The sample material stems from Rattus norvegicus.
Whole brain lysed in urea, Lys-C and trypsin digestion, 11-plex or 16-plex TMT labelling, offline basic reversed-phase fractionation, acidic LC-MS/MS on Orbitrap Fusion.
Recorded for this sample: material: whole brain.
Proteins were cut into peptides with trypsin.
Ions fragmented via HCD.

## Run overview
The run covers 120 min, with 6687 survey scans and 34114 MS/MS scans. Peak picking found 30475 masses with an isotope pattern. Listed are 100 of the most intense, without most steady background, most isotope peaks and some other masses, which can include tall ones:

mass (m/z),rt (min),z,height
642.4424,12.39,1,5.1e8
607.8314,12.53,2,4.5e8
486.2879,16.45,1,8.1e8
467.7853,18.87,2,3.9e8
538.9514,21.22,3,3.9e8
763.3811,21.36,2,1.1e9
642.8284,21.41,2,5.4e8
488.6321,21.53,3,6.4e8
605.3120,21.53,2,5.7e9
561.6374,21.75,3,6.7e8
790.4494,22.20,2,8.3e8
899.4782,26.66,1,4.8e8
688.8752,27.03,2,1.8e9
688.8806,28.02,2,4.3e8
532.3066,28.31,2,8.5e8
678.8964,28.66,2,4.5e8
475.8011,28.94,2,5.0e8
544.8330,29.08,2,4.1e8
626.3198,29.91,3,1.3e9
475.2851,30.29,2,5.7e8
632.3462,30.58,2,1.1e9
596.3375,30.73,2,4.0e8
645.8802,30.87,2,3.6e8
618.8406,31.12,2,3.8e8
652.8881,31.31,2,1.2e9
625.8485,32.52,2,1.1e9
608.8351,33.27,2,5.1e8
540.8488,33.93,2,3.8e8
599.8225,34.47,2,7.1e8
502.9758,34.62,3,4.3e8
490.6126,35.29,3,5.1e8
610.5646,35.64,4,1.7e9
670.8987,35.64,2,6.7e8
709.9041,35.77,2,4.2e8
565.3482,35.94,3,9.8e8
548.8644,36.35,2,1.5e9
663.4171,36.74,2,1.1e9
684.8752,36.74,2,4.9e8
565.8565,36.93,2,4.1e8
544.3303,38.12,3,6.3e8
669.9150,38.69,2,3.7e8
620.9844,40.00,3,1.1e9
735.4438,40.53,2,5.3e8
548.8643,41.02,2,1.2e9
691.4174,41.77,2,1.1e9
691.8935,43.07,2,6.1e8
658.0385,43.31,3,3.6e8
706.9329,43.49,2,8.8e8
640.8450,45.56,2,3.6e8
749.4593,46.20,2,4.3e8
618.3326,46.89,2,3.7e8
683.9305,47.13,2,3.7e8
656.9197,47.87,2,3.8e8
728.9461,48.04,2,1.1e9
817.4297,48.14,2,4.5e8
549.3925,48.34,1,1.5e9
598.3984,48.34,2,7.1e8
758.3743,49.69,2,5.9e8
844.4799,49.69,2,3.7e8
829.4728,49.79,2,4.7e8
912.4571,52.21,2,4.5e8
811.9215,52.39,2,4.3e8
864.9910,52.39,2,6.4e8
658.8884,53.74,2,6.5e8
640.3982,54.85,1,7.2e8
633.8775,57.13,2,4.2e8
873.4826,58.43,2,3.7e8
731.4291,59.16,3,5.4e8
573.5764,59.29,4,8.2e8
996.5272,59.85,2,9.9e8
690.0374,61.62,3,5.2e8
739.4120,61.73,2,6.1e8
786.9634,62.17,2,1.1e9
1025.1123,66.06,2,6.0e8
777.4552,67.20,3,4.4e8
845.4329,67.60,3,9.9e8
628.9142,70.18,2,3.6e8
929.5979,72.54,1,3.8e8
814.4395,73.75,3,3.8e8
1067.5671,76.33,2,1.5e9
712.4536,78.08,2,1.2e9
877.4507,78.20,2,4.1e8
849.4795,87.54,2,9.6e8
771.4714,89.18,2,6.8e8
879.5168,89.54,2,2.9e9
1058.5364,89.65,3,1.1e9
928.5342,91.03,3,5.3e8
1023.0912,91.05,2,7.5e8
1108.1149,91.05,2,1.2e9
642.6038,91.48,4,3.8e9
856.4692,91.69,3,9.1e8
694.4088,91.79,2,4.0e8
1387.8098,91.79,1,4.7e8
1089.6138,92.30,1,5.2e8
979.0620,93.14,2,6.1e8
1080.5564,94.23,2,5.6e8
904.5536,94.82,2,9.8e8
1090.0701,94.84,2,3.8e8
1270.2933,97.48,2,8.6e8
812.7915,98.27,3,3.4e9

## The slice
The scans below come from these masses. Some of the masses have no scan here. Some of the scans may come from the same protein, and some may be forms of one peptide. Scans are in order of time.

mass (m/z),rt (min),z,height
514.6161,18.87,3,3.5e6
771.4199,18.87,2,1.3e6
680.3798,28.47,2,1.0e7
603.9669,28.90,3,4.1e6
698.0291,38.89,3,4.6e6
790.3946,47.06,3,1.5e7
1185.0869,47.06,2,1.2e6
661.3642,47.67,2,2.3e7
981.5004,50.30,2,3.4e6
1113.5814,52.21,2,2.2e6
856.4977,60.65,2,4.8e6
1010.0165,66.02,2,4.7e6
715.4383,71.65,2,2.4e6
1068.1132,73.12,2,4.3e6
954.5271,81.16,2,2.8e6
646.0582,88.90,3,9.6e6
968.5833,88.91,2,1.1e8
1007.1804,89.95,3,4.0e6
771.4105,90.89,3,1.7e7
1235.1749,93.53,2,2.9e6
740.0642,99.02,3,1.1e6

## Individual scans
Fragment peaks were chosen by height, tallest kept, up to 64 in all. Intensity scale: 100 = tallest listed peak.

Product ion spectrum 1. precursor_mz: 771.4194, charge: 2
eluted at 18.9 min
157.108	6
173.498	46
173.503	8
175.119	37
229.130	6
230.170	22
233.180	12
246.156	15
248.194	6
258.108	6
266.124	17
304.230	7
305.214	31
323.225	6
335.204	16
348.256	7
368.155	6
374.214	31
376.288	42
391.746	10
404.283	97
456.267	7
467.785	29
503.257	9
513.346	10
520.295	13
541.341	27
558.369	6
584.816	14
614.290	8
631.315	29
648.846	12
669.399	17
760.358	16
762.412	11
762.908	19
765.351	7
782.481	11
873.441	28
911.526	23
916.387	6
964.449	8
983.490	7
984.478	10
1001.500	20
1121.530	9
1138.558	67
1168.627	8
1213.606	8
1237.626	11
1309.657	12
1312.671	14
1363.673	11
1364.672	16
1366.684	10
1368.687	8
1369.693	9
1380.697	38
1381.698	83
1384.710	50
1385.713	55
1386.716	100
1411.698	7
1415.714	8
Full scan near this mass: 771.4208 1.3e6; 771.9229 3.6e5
Top hit: (+304.21)-VHQLEQEQAR (0.99)
Protein: BSD domain containing 1 (Bsdc1, A0A8I6AS17)
What each peak is:
404.283: b1
1138.558: y9
376.288: a1
175.119: y1
305.214: tag ion
374.214: y3
631.315: y5
873.441: y7
541.341: b2
911.526: b5
1001.500: y8
762.908: p-NH3^2
669.399: b3
266.124: internal-HQ
760.358: y6
246.156: y2
584.816: b7^2
520.295: b6^2
648.846: b8^2
762.412: p-H2O^2
782.481: b4
513.346: a2
984.478: y8-NH3
1121.530: y9-NH3
503.257: y4
1168.627: b7
614.290: y5-NH3
983.490: y8-H2O
456.267: b5^2
258.108: internal-EQ
157.108: y1-H2O
229.130: y2-NH3

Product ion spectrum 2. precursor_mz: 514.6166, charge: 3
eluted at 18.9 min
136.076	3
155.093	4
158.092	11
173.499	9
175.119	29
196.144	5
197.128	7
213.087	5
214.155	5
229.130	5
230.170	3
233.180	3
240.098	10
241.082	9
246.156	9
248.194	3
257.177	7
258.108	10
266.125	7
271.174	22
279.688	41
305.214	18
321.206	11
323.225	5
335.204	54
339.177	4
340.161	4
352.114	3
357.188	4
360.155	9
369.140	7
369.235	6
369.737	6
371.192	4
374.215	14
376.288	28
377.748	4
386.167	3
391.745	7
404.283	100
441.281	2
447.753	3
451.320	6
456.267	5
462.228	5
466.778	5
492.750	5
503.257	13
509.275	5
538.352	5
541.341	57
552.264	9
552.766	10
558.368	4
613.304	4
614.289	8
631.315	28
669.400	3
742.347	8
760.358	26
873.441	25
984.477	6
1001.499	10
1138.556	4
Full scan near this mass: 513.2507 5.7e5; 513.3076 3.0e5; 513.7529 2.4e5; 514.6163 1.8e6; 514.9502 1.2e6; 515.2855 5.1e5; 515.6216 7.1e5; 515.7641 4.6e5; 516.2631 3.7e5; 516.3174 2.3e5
The same neutral mass as scan 1, at another charge and at about the same time. Recurring here: scan 1's y2, y3, y4, y5, y6, y7, y8 and y9.
Top hit: (+304.21)-VHQLEQEQAR (0.99)
Protein: BSD domain containing 1 (Bsdc1, A0A8I6AS17)
What each peak is:
404.283: b1
541.341: b2
335.204: b3^2
175.119: y1
631.315: y5
376.288: a1
760.358: y6
873.441: y7
271.174: b2^2
305.214: tag ion
374.215: y3
503.257: y4
158.092: y1-NH3
1001.499: y8
258.108: internal-EQ
240.098: internal-EQ-H2O
246.156: y2
614.289: y5-NH3
742.347: y6-H2O
266.125: internal-HQ
391.745: b4^2
984.477: y8-NH3
456.267: b5^2
229.130: y2-NH3
357.188: y3-NH3
613.304: y5-H2O
1138.556: y9
371.192: internal-QLE
386.167: internal-QEQ
669.400: b3
447.753: b5-NH3^2

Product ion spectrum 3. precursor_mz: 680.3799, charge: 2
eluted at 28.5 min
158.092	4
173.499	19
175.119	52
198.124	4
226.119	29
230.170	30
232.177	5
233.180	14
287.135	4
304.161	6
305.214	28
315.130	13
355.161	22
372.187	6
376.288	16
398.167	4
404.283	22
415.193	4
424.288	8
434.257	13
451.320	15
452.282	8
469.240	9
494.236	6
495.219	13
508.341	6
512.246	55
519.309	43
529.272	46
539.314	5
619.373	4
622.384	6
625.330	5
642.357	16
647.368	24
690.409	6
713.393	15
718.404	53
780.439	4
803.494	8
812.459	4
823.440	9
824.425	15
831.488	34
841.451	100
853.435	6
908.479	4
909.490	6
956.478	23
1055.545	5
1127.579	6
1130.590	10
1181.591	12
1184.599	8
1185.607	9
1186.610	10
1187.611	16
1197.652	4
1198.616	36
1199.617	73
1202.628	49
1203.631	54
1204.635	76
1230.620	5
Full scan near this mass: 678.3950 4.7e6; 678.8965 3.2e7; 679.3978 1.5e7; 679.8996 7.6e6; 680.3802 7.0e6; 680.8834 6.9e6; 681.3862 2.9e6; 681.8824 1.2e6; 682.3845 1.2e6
Top hit: (+304.21)-VDQALPQER (0.99)
Protein: Disco-interacting protein 2 homolog C (Dip2c, D3ZZB0)
What each peak is:
841.451: y7
512.246: y4-NH3
718.404: b4
175.119: y1
529.272: y4
519.309: b2
831.488: b5
226.119: internal-PQ
305.214: tag ion
647.368: b3
956.478: y8
355.161: internal-PQE
404.283: b1
642.357: y5
376.288: a1
713.393: y6
824.425: y7-NH3
315.130: internal-DQA
823.440: y7-H2O
803.494: a5
690.409: a4
304.161: y2
625.330: y5-NH3
158.092: y1-NH3
198.124: internal-PQ-CO
619.373: a3
415.193: y3-NH3
287.135: y2-NH3

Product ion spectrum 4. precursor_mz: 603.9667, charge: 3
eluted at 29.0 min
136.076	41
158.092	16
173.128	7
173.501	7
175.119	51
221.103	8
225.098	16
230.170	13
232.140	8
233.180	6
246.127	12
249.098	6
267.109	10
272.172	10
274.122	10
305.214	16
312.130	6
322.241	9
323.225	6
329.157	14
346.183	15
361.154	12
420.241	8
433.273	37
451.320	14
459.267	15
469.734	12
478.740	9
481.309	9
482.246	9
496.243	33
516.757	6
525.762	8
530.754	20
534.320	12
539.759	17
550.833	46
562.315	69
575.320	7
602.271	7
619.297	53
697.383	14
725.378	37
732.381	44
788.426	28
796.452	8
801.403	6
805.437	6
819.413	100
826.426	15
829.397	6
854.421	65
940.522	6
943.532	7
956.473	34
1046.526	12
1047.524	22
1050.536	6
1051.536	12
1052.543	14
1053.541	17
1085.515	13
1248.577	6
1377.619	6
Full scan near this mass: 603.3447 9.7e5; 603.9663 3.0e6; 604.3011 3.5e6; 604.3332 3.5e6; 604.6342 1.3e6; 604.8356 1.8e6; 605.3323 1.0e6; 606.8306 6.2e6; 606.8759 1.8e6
Top hit: (+304.21)-QEYEHSIC(+57.02)INGR (0.99)
Protein: Complement factor H (Cfh, Q91YB6)
What each peak is:
819.413: y7
562.315: b2
854.421: b4
619.297: y5
175.119: y1
732.381: y6
136.076: immonium Y
725.378: b3
433.273: b1
956.473: y8
496.243: b5^2
530.754: b6-H2O^2
539.759: b6^2
225.098: internal-HS
305.214: tag ion
158.092: y1-NH3
459.267: y4
826.426: a4
346.183: y3
329.157: y3-NH3
697.383: a3
1085.515: y9
534.320: a2
246.127: internal-IC(+57.02)-CO
361.154: internal-SIC(+57.02)
469.734: y8-H2O^2
274.122: internal-IC(+57.02)
267.109: internal-EH
478.740: y8^2
232.140: y2
602.271: y5-NH3
249.098: internal-EH-H2O
801.403: y7-H2O
1248.577: y10
1377.619: y11

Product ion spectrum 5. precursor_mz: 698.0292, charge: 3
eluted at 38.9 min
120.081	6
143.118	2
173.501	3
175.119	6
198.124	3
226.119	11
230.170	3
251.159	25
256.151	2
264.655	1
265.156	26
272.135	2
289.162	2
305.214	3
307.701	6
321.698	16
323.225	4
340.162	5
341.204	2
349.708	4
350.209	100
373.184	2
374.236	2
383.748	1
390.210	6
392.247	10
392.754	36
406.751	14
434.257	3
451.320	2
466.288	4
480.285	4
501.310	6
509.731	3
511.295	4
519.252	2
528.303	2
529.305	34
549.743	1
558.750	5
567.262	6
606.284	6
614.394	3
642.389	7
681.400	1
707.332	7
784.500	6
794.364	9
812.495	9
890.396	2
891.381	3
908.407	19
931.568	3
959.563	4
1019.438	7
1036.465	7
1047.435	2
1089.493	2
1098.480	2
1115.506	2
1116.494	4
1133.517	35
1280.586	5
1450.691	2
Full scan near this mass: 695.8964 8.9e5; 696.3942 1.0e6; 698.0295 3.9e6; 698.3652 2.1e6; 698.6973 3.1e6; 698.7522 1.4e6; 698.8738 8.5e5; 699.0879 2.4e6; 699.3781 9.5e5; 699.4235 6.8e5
Top hit: (+304.21)-SHLGIFPQNSTSETNR (0.99)
Protein: Peptidyl-tRNA hydrolase 2, mitochondrial (Ptrh2, F6S1A7)
What each peak is:
350.209: b4^2
1133.517: y10
529.305: b2
265.156: b2^2
908.407: y8
321.698: b3^2
406.751: b5^2
226.119: internal-PQ
392.247: b1
812.495: b5
794.364: y7
642.389: b3
707.332: y6
1036.465: y9
1019.438: y9-NH3
175.119: y1
390.210: y3
567.262: y10^2
784.500: a5
606.284: y5
501.310: a2
120.081: immonium F
340.162: internal-PQN
1280.586: y11
558.750: y10-NH3^2
511.295: b2-H2O
1116.494: y10-NH3
959.563: b6
480.285: b6^2
198.124: internal-PQ-CO
509.731: y9-H2O^2
305.214: tag ion
931.568: a6
614.394: a3
891.381: y8-NH3
289.162: y2
519.252: y4
272.135: y2-NH3
1115.506: y10-H2O
256.151: b2-H2O^2
890.396: y8-H2O
341.204: b4-H2O^2
1450.691: y13
373.184: y3-NH3
681.400: b4-H2O

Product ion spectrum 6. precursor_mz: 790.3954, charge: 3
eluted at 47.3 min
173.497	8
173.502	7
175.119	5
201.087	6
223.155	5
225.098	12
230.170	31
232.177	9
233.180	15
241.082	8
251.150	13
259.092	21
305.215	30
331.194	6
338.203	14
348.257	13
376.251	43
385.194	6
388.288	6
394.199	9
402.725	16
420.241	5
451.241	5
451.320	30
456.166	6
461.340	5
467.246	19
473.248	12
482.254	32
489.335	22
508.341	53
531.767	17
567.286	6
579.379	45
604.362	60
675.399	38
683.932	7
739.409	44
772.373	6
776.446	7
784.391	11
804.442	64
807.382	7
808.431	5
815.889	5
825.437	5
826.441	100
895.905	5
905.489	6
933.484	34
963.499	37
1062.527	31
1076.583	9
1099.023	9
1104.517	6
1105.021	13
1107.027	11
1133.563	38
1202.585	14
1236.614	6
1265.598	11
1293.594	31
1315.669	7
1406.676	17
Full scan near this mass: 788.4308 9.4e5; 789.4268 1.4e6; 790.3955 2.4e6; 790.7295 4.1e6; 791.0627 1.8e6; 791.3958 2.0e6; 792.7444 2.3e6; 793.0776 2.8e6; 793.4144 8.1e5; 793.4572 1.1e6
Top hit: (+304.21)-ALDAEEEAC(+57.02)LHSC(+57.02)AGK(+304.21) (0.99)
Protein: Mitochondrial import inner membrane translocase subunit Tim10 B (Timm10b, Q9R1B1)
What each peak is:
826.441: y5
804.442: b5
604.362: b3
508.341: y2
579.379: y3
739.409: y4
376.251: b1
675.399: b4
1133.563: b8
963.499: y6
933.484: b6
482.254: y6^2
1062.527: b7
1293.594: b9
305.215: tag ion
451.320: y1
489.335: b2
259.092: internal-EE
1406.676: b10
348.257: a1
251.150: internal-LH
225.098: internal-HS
473.248: y6-H2O^2
784.391: p-H2O^3
1265.598: a9
1076.583: y7
241.082: internal-EE-H2O
776.446: a5
905.489: a6
201.087: internal-AE
772.373: b11^2
456.166: internal-HSC(+57.02)A
1236.614: y8
895.905: b13^2
223.155: internal-LH-CO
815.889: b12^2
461.340: a2
808.431: y5-H2O

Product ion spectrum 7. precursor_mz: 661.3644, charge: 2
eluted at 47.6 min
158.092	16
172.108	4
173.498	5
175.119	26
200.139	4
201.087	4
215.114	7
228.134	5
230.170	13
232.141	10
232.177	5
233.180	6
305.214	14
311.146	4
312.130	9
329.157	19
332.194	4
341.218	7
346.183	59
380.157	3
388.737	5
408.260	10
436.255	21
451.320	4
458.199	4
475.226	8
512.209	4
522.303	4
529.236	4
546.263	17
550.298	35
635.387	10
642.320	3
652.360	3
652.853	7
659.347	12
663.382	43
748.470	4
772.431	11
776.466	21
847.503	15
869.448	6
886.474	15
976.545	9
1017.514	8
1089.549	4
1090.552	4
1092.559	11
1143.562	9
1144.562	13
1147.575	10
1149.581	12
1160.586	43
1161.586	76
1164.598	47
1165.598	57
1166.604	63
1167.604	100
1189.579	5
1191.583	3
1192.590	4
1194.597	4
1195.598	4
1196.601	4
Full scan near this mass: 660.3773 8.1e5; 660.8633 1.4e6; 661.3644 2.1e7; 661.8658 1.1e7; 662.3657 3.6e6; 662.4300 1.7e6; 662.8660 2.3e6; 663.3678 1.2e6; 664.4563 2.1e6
Top hit: (+304.21)-MNLLAENGR (0.99)
Protein: ATP synthase peripheral stalk subunit OSCP, mitochondrial (Atp5po, Q06647)
What each peak is:
346.183: y3
663.382: b3
550.298: b2
175.119: y1
776.466: b4
436.255: b1
329.157: y3-NH3
546.263: y5
158.092: y1-NH3
886.474: y8
847.503: b5
305.214: tag ion
659.347: y6
772.431: y7
408.260: a1
232.141: y2
635.387: a3
976.545: b6
475.226: y4
341.218: internal-NLL
652.853: p-NH3^2
215.114: y2-NH3
869.448: y8-NH3
228.134: internal-NL
200.139: internal-NL-CO
201.087: internal-AE
529.236: y5-NH3
458.199: y4-NH3
522.303: a2
748.470: a4
652.360: p-H2O^2
642.320: y6-NH3

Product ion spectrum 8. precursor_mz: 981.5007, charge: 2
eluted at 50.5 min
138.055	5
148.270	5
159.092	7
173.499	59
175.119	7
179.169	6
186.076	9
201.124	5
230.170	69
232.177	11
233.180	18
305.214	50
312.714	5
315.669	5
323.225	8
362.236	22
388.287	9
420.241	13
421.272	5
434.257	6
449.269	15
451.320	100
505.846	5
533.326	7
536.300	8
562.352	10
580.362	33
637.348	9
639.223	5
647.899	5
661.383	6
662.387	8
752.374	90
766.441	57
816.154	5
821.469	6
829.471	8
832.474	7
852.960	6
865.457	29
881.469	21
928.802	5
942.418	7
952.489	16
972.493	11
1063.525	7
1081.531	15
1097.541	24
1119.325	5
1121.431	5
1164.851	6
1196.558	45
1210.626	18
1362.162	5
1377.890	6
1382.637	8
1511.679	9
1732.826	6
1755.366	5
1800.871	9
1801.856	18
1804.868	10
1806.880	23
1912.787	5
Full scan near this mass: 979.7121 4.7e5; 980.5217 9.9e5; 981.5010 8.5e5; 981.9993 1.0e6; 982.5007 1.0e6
Top hit: (+304.21)-GSSTDISEDWEK(+304.21) (0.99)
Protein: BSD domain containing 1 (Bsdc1, A0A8I6AS17)
What each peak is:
451.320: y1
752.374: b5
766.441: y3
305.214: tag ion
1196.558: b9
580.362: y2
865.457: b6
1097.541: y6
362.236: b1
881.469: y4
1210.626: y7
952.489: b7
449.269: b2
1081.531: b8
972.493: p-H2O^2
562.352: y2-H2O
637.348: b4
1511.679: b11
1382.637: b10
536.300: b3
1063.525: b8-H2O
159.092: immonium W
421.272: a2
201.124: internal-IS

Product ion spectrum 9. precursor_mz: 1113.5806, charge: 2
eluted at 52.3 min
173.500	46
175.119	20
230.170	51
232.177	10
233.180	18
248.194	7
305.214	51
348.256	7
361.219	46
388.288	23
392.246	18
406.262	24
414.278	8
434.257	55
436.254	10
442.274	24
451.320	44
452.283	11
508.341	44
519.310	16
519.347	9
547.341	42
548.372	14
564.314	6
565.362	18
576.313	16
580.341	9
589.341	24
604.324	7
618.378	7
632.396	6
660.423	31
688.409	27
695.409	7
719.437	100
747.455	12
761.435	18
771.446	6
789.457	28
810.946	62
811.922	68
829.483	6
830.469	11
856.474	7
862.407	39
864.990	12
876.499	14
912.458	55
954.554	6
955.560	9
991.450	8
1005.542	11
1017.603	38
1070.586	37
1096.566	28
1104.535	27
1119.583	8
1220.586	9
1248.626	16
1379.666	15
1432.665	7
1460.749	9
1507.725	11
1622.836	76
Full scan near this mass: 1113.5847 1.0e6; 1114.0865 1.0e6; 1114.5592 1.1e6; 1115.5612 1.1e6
Top hit: (+304.21)-EILSEENEMQPNGK(+304.21) (0.99)
Protein: Long-chain-fatty-acid--CoA ligase 4 (Acsl4, O35547)
What each peak is:
719.437: y4
434.257: b1
305.214: tag ion
451.320: y1
508.341: y2
547.341: b2
660.423: b3
406.262: a1
1248.626: b8
1379.666: b9
876.499: b5
747.455: b4
830.469: y5-NH3
1005.542: b6
1507.725: b10
519.347: a2
1119.583: b7

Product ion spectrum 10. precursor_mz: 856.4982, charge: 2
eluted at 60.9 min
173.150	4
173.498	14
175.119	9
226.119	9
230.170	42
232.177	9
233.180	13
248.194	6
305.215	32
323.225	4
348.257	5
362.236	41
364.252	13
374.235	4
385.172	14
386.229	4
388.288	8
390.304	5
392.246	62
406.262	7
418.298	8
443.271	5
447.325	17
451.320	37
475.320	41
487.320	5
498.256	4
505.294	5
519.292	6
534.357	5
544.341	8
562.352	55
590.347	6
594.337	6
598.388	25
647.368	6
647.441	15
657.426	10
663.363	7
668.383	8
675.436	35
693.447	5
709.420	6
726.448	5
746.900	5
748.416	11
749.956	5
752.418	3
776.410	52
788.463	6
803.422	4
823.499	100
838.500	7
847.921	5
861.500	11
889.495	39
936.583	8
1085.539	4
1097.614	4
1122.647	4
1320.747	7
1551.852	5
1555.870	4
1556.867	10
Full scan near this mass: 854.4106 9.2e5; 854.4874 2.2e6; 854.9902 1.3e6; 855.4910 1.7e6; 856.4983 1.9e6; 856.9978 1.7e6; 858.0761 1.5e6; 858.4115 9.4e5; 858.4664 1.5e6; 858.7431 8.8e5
Top hit: (+304.21)-SPTGEIPQFK(+304.21) (0.99)
Protein: Disco-interacting protein 2 homolog C (Dip2c, D3ZZB0)
What each peak is:
823.499: y4
392.246: b1
562.352: a3
776.410: b5
889.495: b6
451.320: y1
305.215: tag ion
598.388: y2
385.172: internal-PTGE
364.252: a1
861.500: a6
748.416: a5
226.119: internal-PQ
936.583: y5
1320.747: y9
709.420: y3-NH3
590.347: b3
647.368: b4
726.448: y3
498.256: internal-PTGEI
1122.647: y7

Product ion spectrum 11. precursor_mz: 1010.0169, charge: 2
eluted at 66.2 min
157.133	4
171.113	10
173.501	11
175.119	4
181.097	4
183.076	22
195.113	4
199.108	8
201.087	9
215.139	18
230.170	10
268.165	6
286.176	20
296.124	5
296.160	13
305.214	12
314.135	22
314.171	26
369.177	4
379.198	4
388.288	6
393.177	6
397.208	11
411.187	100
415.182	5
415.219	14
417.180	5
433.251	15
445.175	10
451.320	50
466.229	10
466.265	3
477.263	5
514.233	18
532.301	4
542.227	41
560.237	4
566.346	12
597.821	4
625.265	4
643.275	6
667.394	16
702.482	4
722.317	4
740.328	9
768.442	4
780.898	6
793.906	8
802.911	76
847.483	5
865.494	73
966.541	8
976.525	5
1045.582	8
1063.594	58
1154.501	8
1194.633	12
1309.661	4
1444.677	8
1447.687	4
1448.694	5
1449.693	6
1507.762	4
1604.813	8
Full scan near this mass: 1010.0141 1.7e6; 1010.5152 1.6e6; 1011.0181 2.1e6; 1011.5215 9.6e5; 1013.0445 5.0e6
Top hit: (+42.01)-SALTPPTDMPTPTTDK(+304.21) (0.99)
Protein: Protein RUFY3 (Rufy3, Q5FVJ0)
What each peak is:
411.187: internal-PPTD
802.911: y12^2
865.494: y5
1063.594: y7
451.320: y1
542.227: internal-PPTDM
314.171: b3
314.135: internal-PTD
183.076: b2-H2O
286.176: a3
215.139: internal-LT
667.394: y3
415.219: b4
296.160: b3-H2O
305.214: tag ion
566.346: y2
1194.633: y8
397.208: b4-H2O
445.175: internal-PTDM
171.113: internal-TP-CO
201.087: b2
199.108: internal-TP
793.906: y12-H2O^2
1045.582: y7-H2O
966.541: y6
1604.813: y12
643.275: internal-PTDMPT
296.124: internal-PTD-H2O
847.483: y5-H2O
415.182: internal-PTTD
195.113: internal-PP
597.821: y8^2
1507.762: y11
768.442: y4
181.097: internal-TP-H2O
1309.661: y9

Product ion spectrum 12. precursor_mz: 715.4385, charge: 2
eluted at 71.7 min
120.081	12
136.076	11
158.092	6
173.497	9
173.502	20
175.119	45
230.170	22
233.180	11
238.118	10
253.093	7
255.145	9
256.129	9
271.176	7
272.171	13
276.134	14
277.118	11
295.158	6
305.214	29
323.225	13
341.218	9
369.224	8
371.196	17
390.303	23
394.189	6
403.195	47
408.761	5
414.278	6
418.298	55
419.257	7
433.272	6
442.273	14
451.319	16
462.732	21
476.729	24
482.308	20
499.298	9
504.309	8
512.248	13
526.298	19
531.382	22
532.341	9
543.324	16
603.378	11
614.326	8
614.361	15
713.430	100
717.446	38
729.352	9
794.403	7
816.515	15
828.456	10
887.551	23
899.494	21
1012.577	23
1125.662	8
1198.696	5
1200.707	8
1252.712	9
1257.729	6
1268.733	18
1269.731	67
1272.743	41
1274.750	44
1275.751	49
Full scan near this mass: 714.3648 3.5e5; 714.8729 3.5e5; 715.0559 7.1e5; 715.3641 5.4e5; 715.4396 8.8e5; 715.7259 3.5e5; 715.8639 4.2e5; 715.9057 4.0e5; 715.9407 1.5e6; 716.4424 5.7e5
Top hit: (+304.21)-LIADVAPSAIR (0.99)
Protein: Flap endonuclease 1 (Fen1, Q5XIP6)
What each peak is:
713.430: y7
418.298: b1
175.119: y1
717.446: b4
305.214: tag ion
887.551: b6
1012.577: y10
390.303: a1
531.382: b2
899.494: y9
526.298: y5-NH3
543.324: y5
816.515: b5
614.361: y6
828.456: y8
238.118: internal-APS-H2O
256.129: internal-APS
271.176: y2-NH3
158.092: y1-NH3

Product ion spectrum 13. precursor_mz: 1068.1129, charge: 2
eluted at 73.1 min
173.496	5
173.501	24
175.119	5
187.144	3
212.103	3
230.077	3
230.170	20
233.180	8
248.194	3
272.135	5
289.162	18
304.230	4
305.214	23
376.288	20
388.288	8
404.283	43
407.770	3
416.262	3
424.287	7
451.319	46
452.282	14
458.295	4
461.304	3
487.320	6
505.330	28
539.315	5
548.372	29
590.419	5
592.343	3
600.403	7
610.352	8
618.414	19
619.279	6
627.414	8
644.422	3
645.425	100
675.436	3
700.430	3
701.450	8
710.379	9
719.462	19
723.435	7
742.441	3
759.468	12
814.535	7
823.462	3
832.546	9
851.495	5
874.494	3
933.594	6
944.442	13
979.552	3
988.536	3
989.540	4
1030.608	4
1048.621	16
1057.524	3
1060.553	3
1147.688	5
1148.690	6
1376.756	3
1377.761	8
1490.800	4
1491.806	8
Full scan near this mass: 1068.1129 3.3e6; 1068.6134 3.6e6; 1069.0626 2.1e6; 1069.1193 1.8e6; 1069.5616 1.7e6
Top hit: (+304.21)-VTITLTDVNDNPPK(+304.21) (0.99)
Protein: Cadherin 11 (Cdh11, F1MAH6)
What each peak is:
645.425: y3
451.319: y1
404.283: b1
548.372: y2
505.330: b2
305.214: tag ion
376.288: a1
719.462: b4
618.414: b3
1048.621: b7
759.468: y4
832.546: b5
701.450: b4-H2O
627.414: y3-H2O
600.403: b3-H2O
814.535: b5-H2O
487.320: b2-H2O
1148.690: b8+i
933.594: b6
590.419: a3
1147.688: b8
1490.800: b11
1030.608: b7-H2O
989.540: y6+i
988.536: y6
742.441: y4-NH3
874.494: y5
1376.756: b10
230.077: internal-ND
212.103: internal-NP
Further peaks fit a co-eluting peptide: (+304.21)-FSALQQTLPVENTDNR (2+, m/z 1069.06): y1 175.119, y2 289.162, b2 539.315, b3 610.352, y5 619.279, b4 723.435, b5 851.495, y8 944.442, b6 979.552, y9 1057.524

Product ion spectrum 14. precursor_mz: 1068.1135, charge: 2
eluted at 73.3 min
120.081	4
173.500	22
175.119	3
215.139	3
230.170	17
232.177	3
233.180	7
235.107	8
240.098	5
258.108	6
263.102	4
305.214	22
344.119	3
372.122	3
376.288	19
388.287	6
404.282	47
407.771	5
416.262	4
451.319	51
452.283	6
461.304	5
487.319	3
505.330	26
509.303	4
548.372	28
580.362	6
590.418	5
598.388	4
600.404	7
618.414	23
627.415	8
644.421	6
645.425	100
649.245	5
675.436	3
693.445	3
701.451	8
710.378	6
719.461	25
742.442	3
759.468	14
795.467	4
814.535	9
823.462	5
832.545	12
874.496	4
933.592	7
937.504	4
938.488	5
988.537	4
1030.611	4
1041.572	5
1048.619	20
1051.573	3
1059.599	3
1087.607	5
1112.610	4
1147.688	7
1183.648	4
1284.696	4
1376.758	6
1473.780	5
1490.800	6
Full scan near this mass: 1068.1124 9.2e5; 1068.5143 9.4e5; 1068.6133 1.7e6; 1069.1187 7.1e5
The same precursor as scan 13 and at about the same time. Shared peaks include that scan's b10, b11, y1, y2, y3, y4, y5 and y6.
Top hit: (+304.21)-VTITLTDVNDNPPK(+304.21) (0.99)
Protein: Cadherin 11 (Cdh11, F1MAH6)
What each peak is:
645.425: y3
451.319: y1
404.282: b1
548.372: y2
505.330: b2
719.461: b4
618.414: b3
305.214: tag ion
1048.619: b7
376.288: a1
759.468: y4
832.545: b5
814.535: b5-H2O
627.415: y3-H2O
701.451: b4-H2O
933.592: b6
1147.688: b8
600.404: b3-H2O
1490.800: b11
1376.758: b10
1473.780: b11-NH3
1087.607: y7
590.418: a3
988.537: y6
874.496: y5
1030.611: b7-H2O
487.319: b2-H2O
215.139: internal-TI
344.119: internal-NDN
742.442: y4-NH3
1059.599: p-NH3^2

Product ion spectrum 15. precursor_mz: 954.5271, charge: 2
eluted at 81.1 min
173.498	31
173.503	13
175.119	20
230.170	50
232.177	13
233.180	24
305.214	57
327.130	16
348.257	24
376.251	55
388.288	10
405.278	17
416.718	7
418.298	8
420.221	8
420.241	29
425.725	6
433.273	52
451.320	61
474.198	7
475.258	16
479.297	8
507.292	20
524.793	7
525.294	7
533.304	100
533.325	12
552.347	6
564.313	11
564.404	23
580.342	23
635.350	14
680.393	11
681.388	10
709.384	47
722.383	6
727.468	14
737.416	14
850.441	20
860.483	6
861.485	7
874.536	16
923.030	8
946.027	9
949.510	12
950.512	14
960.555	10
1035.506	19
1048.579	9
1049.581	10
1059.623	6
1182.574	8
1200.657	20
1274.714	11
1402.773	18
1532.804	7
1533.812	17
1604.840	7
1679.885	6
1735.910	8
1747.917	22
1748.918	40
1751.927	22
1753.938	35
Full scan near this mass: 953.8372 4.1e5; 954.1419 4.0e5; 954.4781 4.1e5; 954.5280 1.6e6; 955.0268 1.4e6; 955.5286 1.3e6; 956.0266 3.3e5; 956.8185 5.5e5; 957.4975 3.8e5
Top hit: (+304.21)-AMGASQVVVIDLSASR (0.99)
Protein: Sorbitol dehydrogenase (Sord, P27867)
What each peak is:
533.304: y5
305.214: tag ion
376.251: b1
348.257: a1
850.441: b6
507.292: b2
175.119: y1
950.512: b7+i
635.350: b4
949.510: b7
564.313: b3
1049.581: b8+i
1048.579: b8
420.221: y4
479.297: a2
1532.804: y15
861.485: y8+i
722.383: b5
860.483: y8

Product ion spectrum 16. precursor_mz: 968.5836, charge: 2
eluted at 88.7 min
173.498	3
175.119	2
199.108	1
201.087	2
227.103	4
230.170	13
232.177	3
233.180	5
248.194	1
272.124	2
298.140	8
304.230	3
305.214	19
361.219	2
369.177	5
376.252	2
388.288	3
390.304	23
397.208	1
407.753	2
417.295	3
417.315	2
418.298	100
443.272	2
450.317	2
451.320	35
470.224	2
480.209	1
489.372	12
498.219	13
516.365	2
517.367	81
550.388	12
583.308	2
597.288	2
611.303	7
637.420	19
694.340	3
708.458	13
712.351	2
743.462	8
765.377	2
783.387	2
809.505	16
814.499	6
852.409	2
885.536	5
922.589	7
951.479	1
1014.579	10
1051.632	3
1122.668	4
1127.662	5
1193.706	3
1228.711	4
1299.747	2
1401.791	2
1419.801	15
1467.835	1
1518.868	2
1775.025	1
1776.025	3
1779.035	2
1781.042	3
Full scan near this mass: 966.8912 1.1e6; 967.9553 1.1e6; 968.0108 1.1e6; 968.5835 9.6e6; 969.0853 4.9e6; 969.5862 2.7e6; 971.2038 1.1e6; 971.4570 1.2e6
Top hit: (+304.21)-LVPEAAEITASVK(+304.21) (0.99)
Protein: Protein RUFY3 (Rufy3, Q5FVJ0)
What each peak is:
418.298: b1
517.367: b2
451.320: y1
390.304: a1
305.214: tag ion
637.420: y3
809.505: y5
1419.801: y11
708.458: y4
498.219: internal-PEAAE
489.372: a2
550.388: y2
1014.579: b7
298.140: internal-PEA
743.462: b4
922.589: y6
611.303: internal-PEAAEI
814.499: b5
369.177: internal-PEAA
885.536: b6
1127.662: b8
227.103: internal-PE
1122.668: y8
1228.711: b9
1193.706: y9
1051.632: y7
272.124: internal-EAA
1518.868: y12
1401.791: y11-H2O
1299.747: b10
201.087: internal-EA
199.108: internal-PE-CO
1467.835: b12-H2O
397.208: internal-VPEA

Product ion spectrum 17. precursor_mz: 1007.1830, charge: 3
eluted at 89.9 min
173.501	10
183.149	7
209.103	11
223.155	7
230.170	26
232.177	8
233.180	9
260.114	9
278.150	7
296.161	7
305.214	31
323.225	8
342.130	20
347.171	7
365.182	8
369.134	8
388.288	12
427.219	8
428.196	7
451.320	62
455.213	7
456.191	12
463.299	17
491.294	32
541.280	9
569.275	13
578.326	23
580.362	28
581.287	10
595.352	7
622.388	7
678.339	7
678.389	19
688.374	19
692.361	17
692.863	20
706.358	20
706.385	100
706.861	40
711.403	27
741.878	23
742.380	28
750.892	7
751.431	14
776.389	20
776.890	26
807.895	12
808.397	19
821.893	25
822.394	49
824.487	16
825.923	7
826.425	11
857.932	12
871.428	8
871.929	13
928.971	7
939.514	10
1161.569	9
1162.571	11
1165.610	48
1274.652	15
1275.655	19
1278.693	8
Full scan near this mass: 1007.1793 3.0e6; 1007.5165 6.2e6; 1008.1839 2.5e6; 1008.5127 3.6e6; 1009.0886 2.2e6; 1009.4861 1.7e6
Top hit: (+304.21)-WSQPPTC(+57.02)LHAC(+57.02)VIPEDIMEK(+304.21) (0.99)
Protein: Complement factor H (Cfh, Q91YB6)
What each peak is:
706.385: b3
451.320: y1
822.394: b11^2+i
1165.610: y7
491.294: b1
305.214: tag ion
580.362: y2
742.380: b10^2+i
711.403: y3
821.893: b11^2
741.878: b10^2
578.326: b2
706.358: b9^2
342.130: internal-PED
678.389: a3
688.374: b3-H2O
1275.655: b8+i
463.299: a1
824.487: y4
1274.652: b8
569.275: internal-PPTC(+57.02)L
871.929: b12^2+i
456.191: internal-PPTC(+57.02)
209.103: internal-HA
1162.571: b7+i
939.514: y5
1161.569: b7
871.428: b12^2
369.134: internal-HAC(+57.02)
1278.693: y8
296.161: internal-PPT
455.213: internal-IPED
278.150: internal-PPT-H2O

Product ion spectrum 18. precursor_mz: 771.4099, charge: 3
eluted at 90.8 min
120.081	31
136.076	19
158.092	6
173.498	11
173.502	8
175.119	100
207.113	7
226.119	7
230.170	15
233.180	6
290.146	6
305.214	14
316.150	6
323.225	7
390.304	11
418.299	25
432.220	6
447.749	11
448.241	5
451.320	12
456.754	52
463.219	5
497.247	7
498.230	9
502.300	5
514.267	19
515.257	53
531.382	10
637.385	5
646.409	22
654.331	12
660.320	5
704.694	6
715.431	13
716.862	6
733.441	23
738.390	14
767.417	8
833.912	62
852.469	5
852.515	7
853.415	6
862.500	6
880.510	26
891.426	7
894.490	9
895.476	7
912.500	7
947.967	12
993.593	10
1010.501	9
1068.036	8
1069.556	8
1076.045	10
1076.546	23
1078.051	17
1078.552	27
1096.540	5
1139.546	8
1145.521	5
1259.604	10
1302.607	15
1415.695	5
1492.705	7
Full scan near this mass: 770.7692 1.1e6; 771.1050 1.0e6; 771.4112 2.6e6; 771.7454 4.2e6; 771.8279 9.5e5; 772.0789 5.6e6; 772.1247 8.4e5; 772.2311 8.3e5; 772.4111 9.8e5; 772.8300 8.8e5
Top hit: (+304.21)-LLDSFIYEDQIRPQDR (0.99)
Protein: Band 3 anion transport protein (Slc4a1, P23562)
What each peak is:
175.119: y1
833.912: y13^2
515.257: y4
456.754: y7^2
120.081: immonium F
880.510: b5
418.299: b1
733.441: b4
646.409: b3
136.076: immonium Y
514.267: y8^2
1302.607: y10-NH3
305.214: tag ion
715.431: b4-H2O
947.967: y15^2
654.331: y5-NH3
390.304: a1
447.749: y7-H2O^2
993.593: b6
531.382: b2
1010.501: y8-NH3
894.490: y7-H2O
498.230: y4-NH3
1069.556: b15^2
767.417: y6-NH3
1139.546: y9-NH3
497.247: y4-H2O
226.119: internal-PQ
912.500: y7
891.426: y14^2
852.515: a5
895.476: y7-NH3
862.500: b5-H2O
290.146: y2
316.150: internal-LDS
158.092: y1-NH3
716.862: y11^2
463.219: internal-LDSF
660.320: y10^2
1415.695: y11-NH3
448.241: y7-NH3^2

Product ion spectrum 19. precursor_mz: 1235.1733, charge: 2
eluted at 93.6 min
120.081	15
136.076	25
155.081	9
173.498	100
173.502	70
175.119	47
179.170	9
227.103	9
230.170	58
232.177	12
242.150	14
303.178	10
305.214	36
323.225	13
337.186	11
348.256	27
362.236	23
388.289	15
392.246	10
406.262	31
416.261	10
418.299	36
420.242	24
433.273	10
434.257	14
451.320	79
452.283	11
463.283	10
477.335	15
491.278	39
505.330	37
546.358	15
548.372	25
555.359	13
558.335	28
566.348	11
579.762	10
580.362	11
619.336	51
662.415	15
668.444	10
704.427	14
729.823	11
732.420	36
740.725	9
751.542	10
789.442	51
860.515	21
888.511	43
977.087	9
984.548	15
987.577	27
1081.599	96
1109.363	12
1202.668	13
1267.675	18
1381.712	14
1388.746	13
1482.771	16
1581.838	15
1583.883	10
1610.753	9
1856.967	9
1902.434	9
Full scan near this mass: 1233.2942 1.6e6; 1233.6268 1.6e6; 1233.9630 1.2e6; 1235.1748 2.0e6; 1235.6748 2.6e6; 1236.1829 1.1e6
Top hit: (+304.21)-GEQLGVVTNWPPSLEAALQR (0.99)
Protein: Disco-interacting protein 2 homolog C (Dip2c, D3ZZB0)
What each peak is:
1081.599: y10
619.336: b3
789.442: b5
175.119: y1
888.511: b6
491.278: b2
732.420: b4
305.214: tag ion
558.335: y5
987.577: b7
362.236: b1
860.515: a6
1267.675: y11
1482.771: y13
1581.838: y14
984.548: y9
704.427: a4
1381.712: y12
1202.668: b9
1388.746: b10
303.178: y2
463.283: a2
416.261: y3

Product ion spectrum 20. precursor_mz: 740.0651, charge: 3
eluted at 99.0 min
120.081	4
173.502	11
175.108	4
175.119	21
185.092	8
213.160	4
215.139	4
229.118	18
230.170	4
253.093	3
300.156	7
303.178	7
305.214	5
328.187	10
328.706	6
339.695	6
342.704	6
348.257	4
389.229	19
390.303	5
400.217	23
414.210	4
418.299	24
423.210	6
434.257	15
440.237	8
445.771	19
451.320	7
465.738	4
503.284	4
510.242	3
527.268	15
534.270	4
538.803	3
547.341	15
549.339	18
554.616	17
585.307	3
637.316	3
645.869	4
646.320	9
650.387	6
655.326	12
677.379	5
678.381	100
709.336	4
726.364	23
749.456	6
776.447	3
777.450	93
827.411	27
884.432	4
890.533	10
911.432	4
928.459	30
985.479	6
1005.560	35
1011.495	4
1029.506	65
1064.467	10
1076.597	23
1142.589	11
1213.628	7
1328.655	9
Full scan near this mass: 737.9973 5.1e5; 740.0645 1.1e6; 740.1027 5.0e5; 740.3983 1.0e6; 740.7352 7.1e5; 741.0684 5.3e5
Top hit: (+304.21)-IMEVIDAITTTAQSHQR (0.99)
Protein: ATP-dependent 6-phosphofructokinase, liver type (Pfkl, P30835)
What each peak is:
678.381: b3
777.450: b4
1029.506: y9
1005.560: b6
928.459: y8
827.411: y7
418.299: b1
1076.597: b7
726.364: y6
175.119: y1
549.339: b2
229.118: internal-EV
527.268: y4
655.326: y5
1142.589: y10
328.187: internal-VID
890.533: b5
1328.655: y12
440.237: y3
1213.628: y11
303.178: y2
300.156: internal-IDA
423.210: y3-NH3
650.387: a3
749.456: a4
305.214: tag ion
390.303: a1
1011.495: y9-H2O
215.139: internal-IT
213.160: internal-VI
709.336: y6-NH3
414.210: y7^2
911.432: y8-NH3
510.242: y4-NH3
637.316: y5-H2O

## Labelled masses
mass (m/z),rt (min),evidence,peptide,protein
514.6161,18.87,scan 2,(+304.21)-VHQLEQEQAR,Bsdc1
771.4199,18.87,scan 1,(+304.21)-VHQLEQEQAR,Bsdc1
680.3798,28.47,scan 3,(+304.21)-VDQALPQER,Dip2c
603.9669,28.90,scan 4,(+304.21)-QEYEHSIC(+57.02)INGR,Cfh
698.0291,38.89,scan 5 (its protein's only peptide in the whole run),(+304.21)-SHLGIFPQNSTSETNR,Ptrh2 (rests on one peptide)
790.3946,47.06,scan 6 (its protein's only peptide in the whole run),(+304.21)-ALDAEEEAC(+57.02)LHSC(+57.02)AGK(+304.21),Timm10b (rests on one peptide)
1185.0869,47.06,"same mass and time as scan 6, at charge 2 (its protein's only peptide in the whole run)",(+304.21)-ALDAEEEAC(+57.02)LHSC(+57.02)AGK(+304.21),Timm10b (rests on one peptide)
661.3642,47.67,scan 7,(+304.21)-MNLLAENGR,Atp5po
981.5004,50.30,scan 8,(+304.21)-GSSTDISEDWEK(+304.21),Bsdc1
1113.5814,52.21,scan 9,(+304.21)-EILSEENEMQPNGK(+304.21),Acsl4
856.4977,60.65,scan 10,(+304.21)-SPTGEIPQFK(+304.21),Dip2c
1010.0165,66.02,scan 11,(+42.01)-SALTPPTDMPTPTTDK(+304.21),Rufy3
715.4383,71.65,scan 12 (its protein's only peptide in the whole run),(+304.21)-LIADVAPSAIR,Fen1 (rests on one peptide)
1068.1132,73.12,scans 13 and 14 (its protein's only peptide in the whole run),(+304.21)-VTITLTDVNDNPPK(+304.21),Cdh11 (rests on one peptide)
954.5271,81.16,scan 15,(+304.21)-AMGASQVVVIDLSASR,Sord
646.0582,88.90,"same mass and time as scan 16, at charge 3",(+304.21)-LVPEAAEITASVK(+304.21),Rufy3
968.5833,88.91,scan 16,(+304.21)-LVPEAAEITASVK(+304.21),Rufy3
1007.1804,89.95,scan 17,(+304.21)-WSQPPTC(+57.02)LHAC(+57.02)VIPEDIMEK(+304.21),Cfh
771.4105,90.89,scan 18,(+304.21)-LLDSFIYEDQIRPQDR,Slc4a1
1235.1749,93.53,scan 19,(+304.21)-GEQLGVVTNWPPSLEAALQR,Dip2c
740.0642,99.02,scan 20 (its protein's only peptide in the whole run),(+304.21)-IMEVIDAITTTAQSHQR,Pfkl (rests on one peptide)

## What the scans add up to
- Scans 1, 2 and 8: 2 peptides of BSD domain containing 1 (Bsdc1, A0A8I6AS17). These scans cover residues 201-210 and 390-401 of its 434 residues.
- Scans 3, 10 and 19: 3 peptides of Disco-interacting protein 2 homolog C (Dip2c, D3ZZB0). These scans cover residues 110-118, 363-382 and 508-517 of its 1616 residues.
- Scans 4 and 17: 2 peptides of Complement factor H (Cfh, Q91YB6). These scans cover residues 784-795 and 1164-1183 of its 1236 residues.
- Scans 11 and 16: 2 peptides of Protein RUFY3 (Rufy3, Q5FVJ0). These scans cover residues 2-17 and 139-151 of its 469 residues.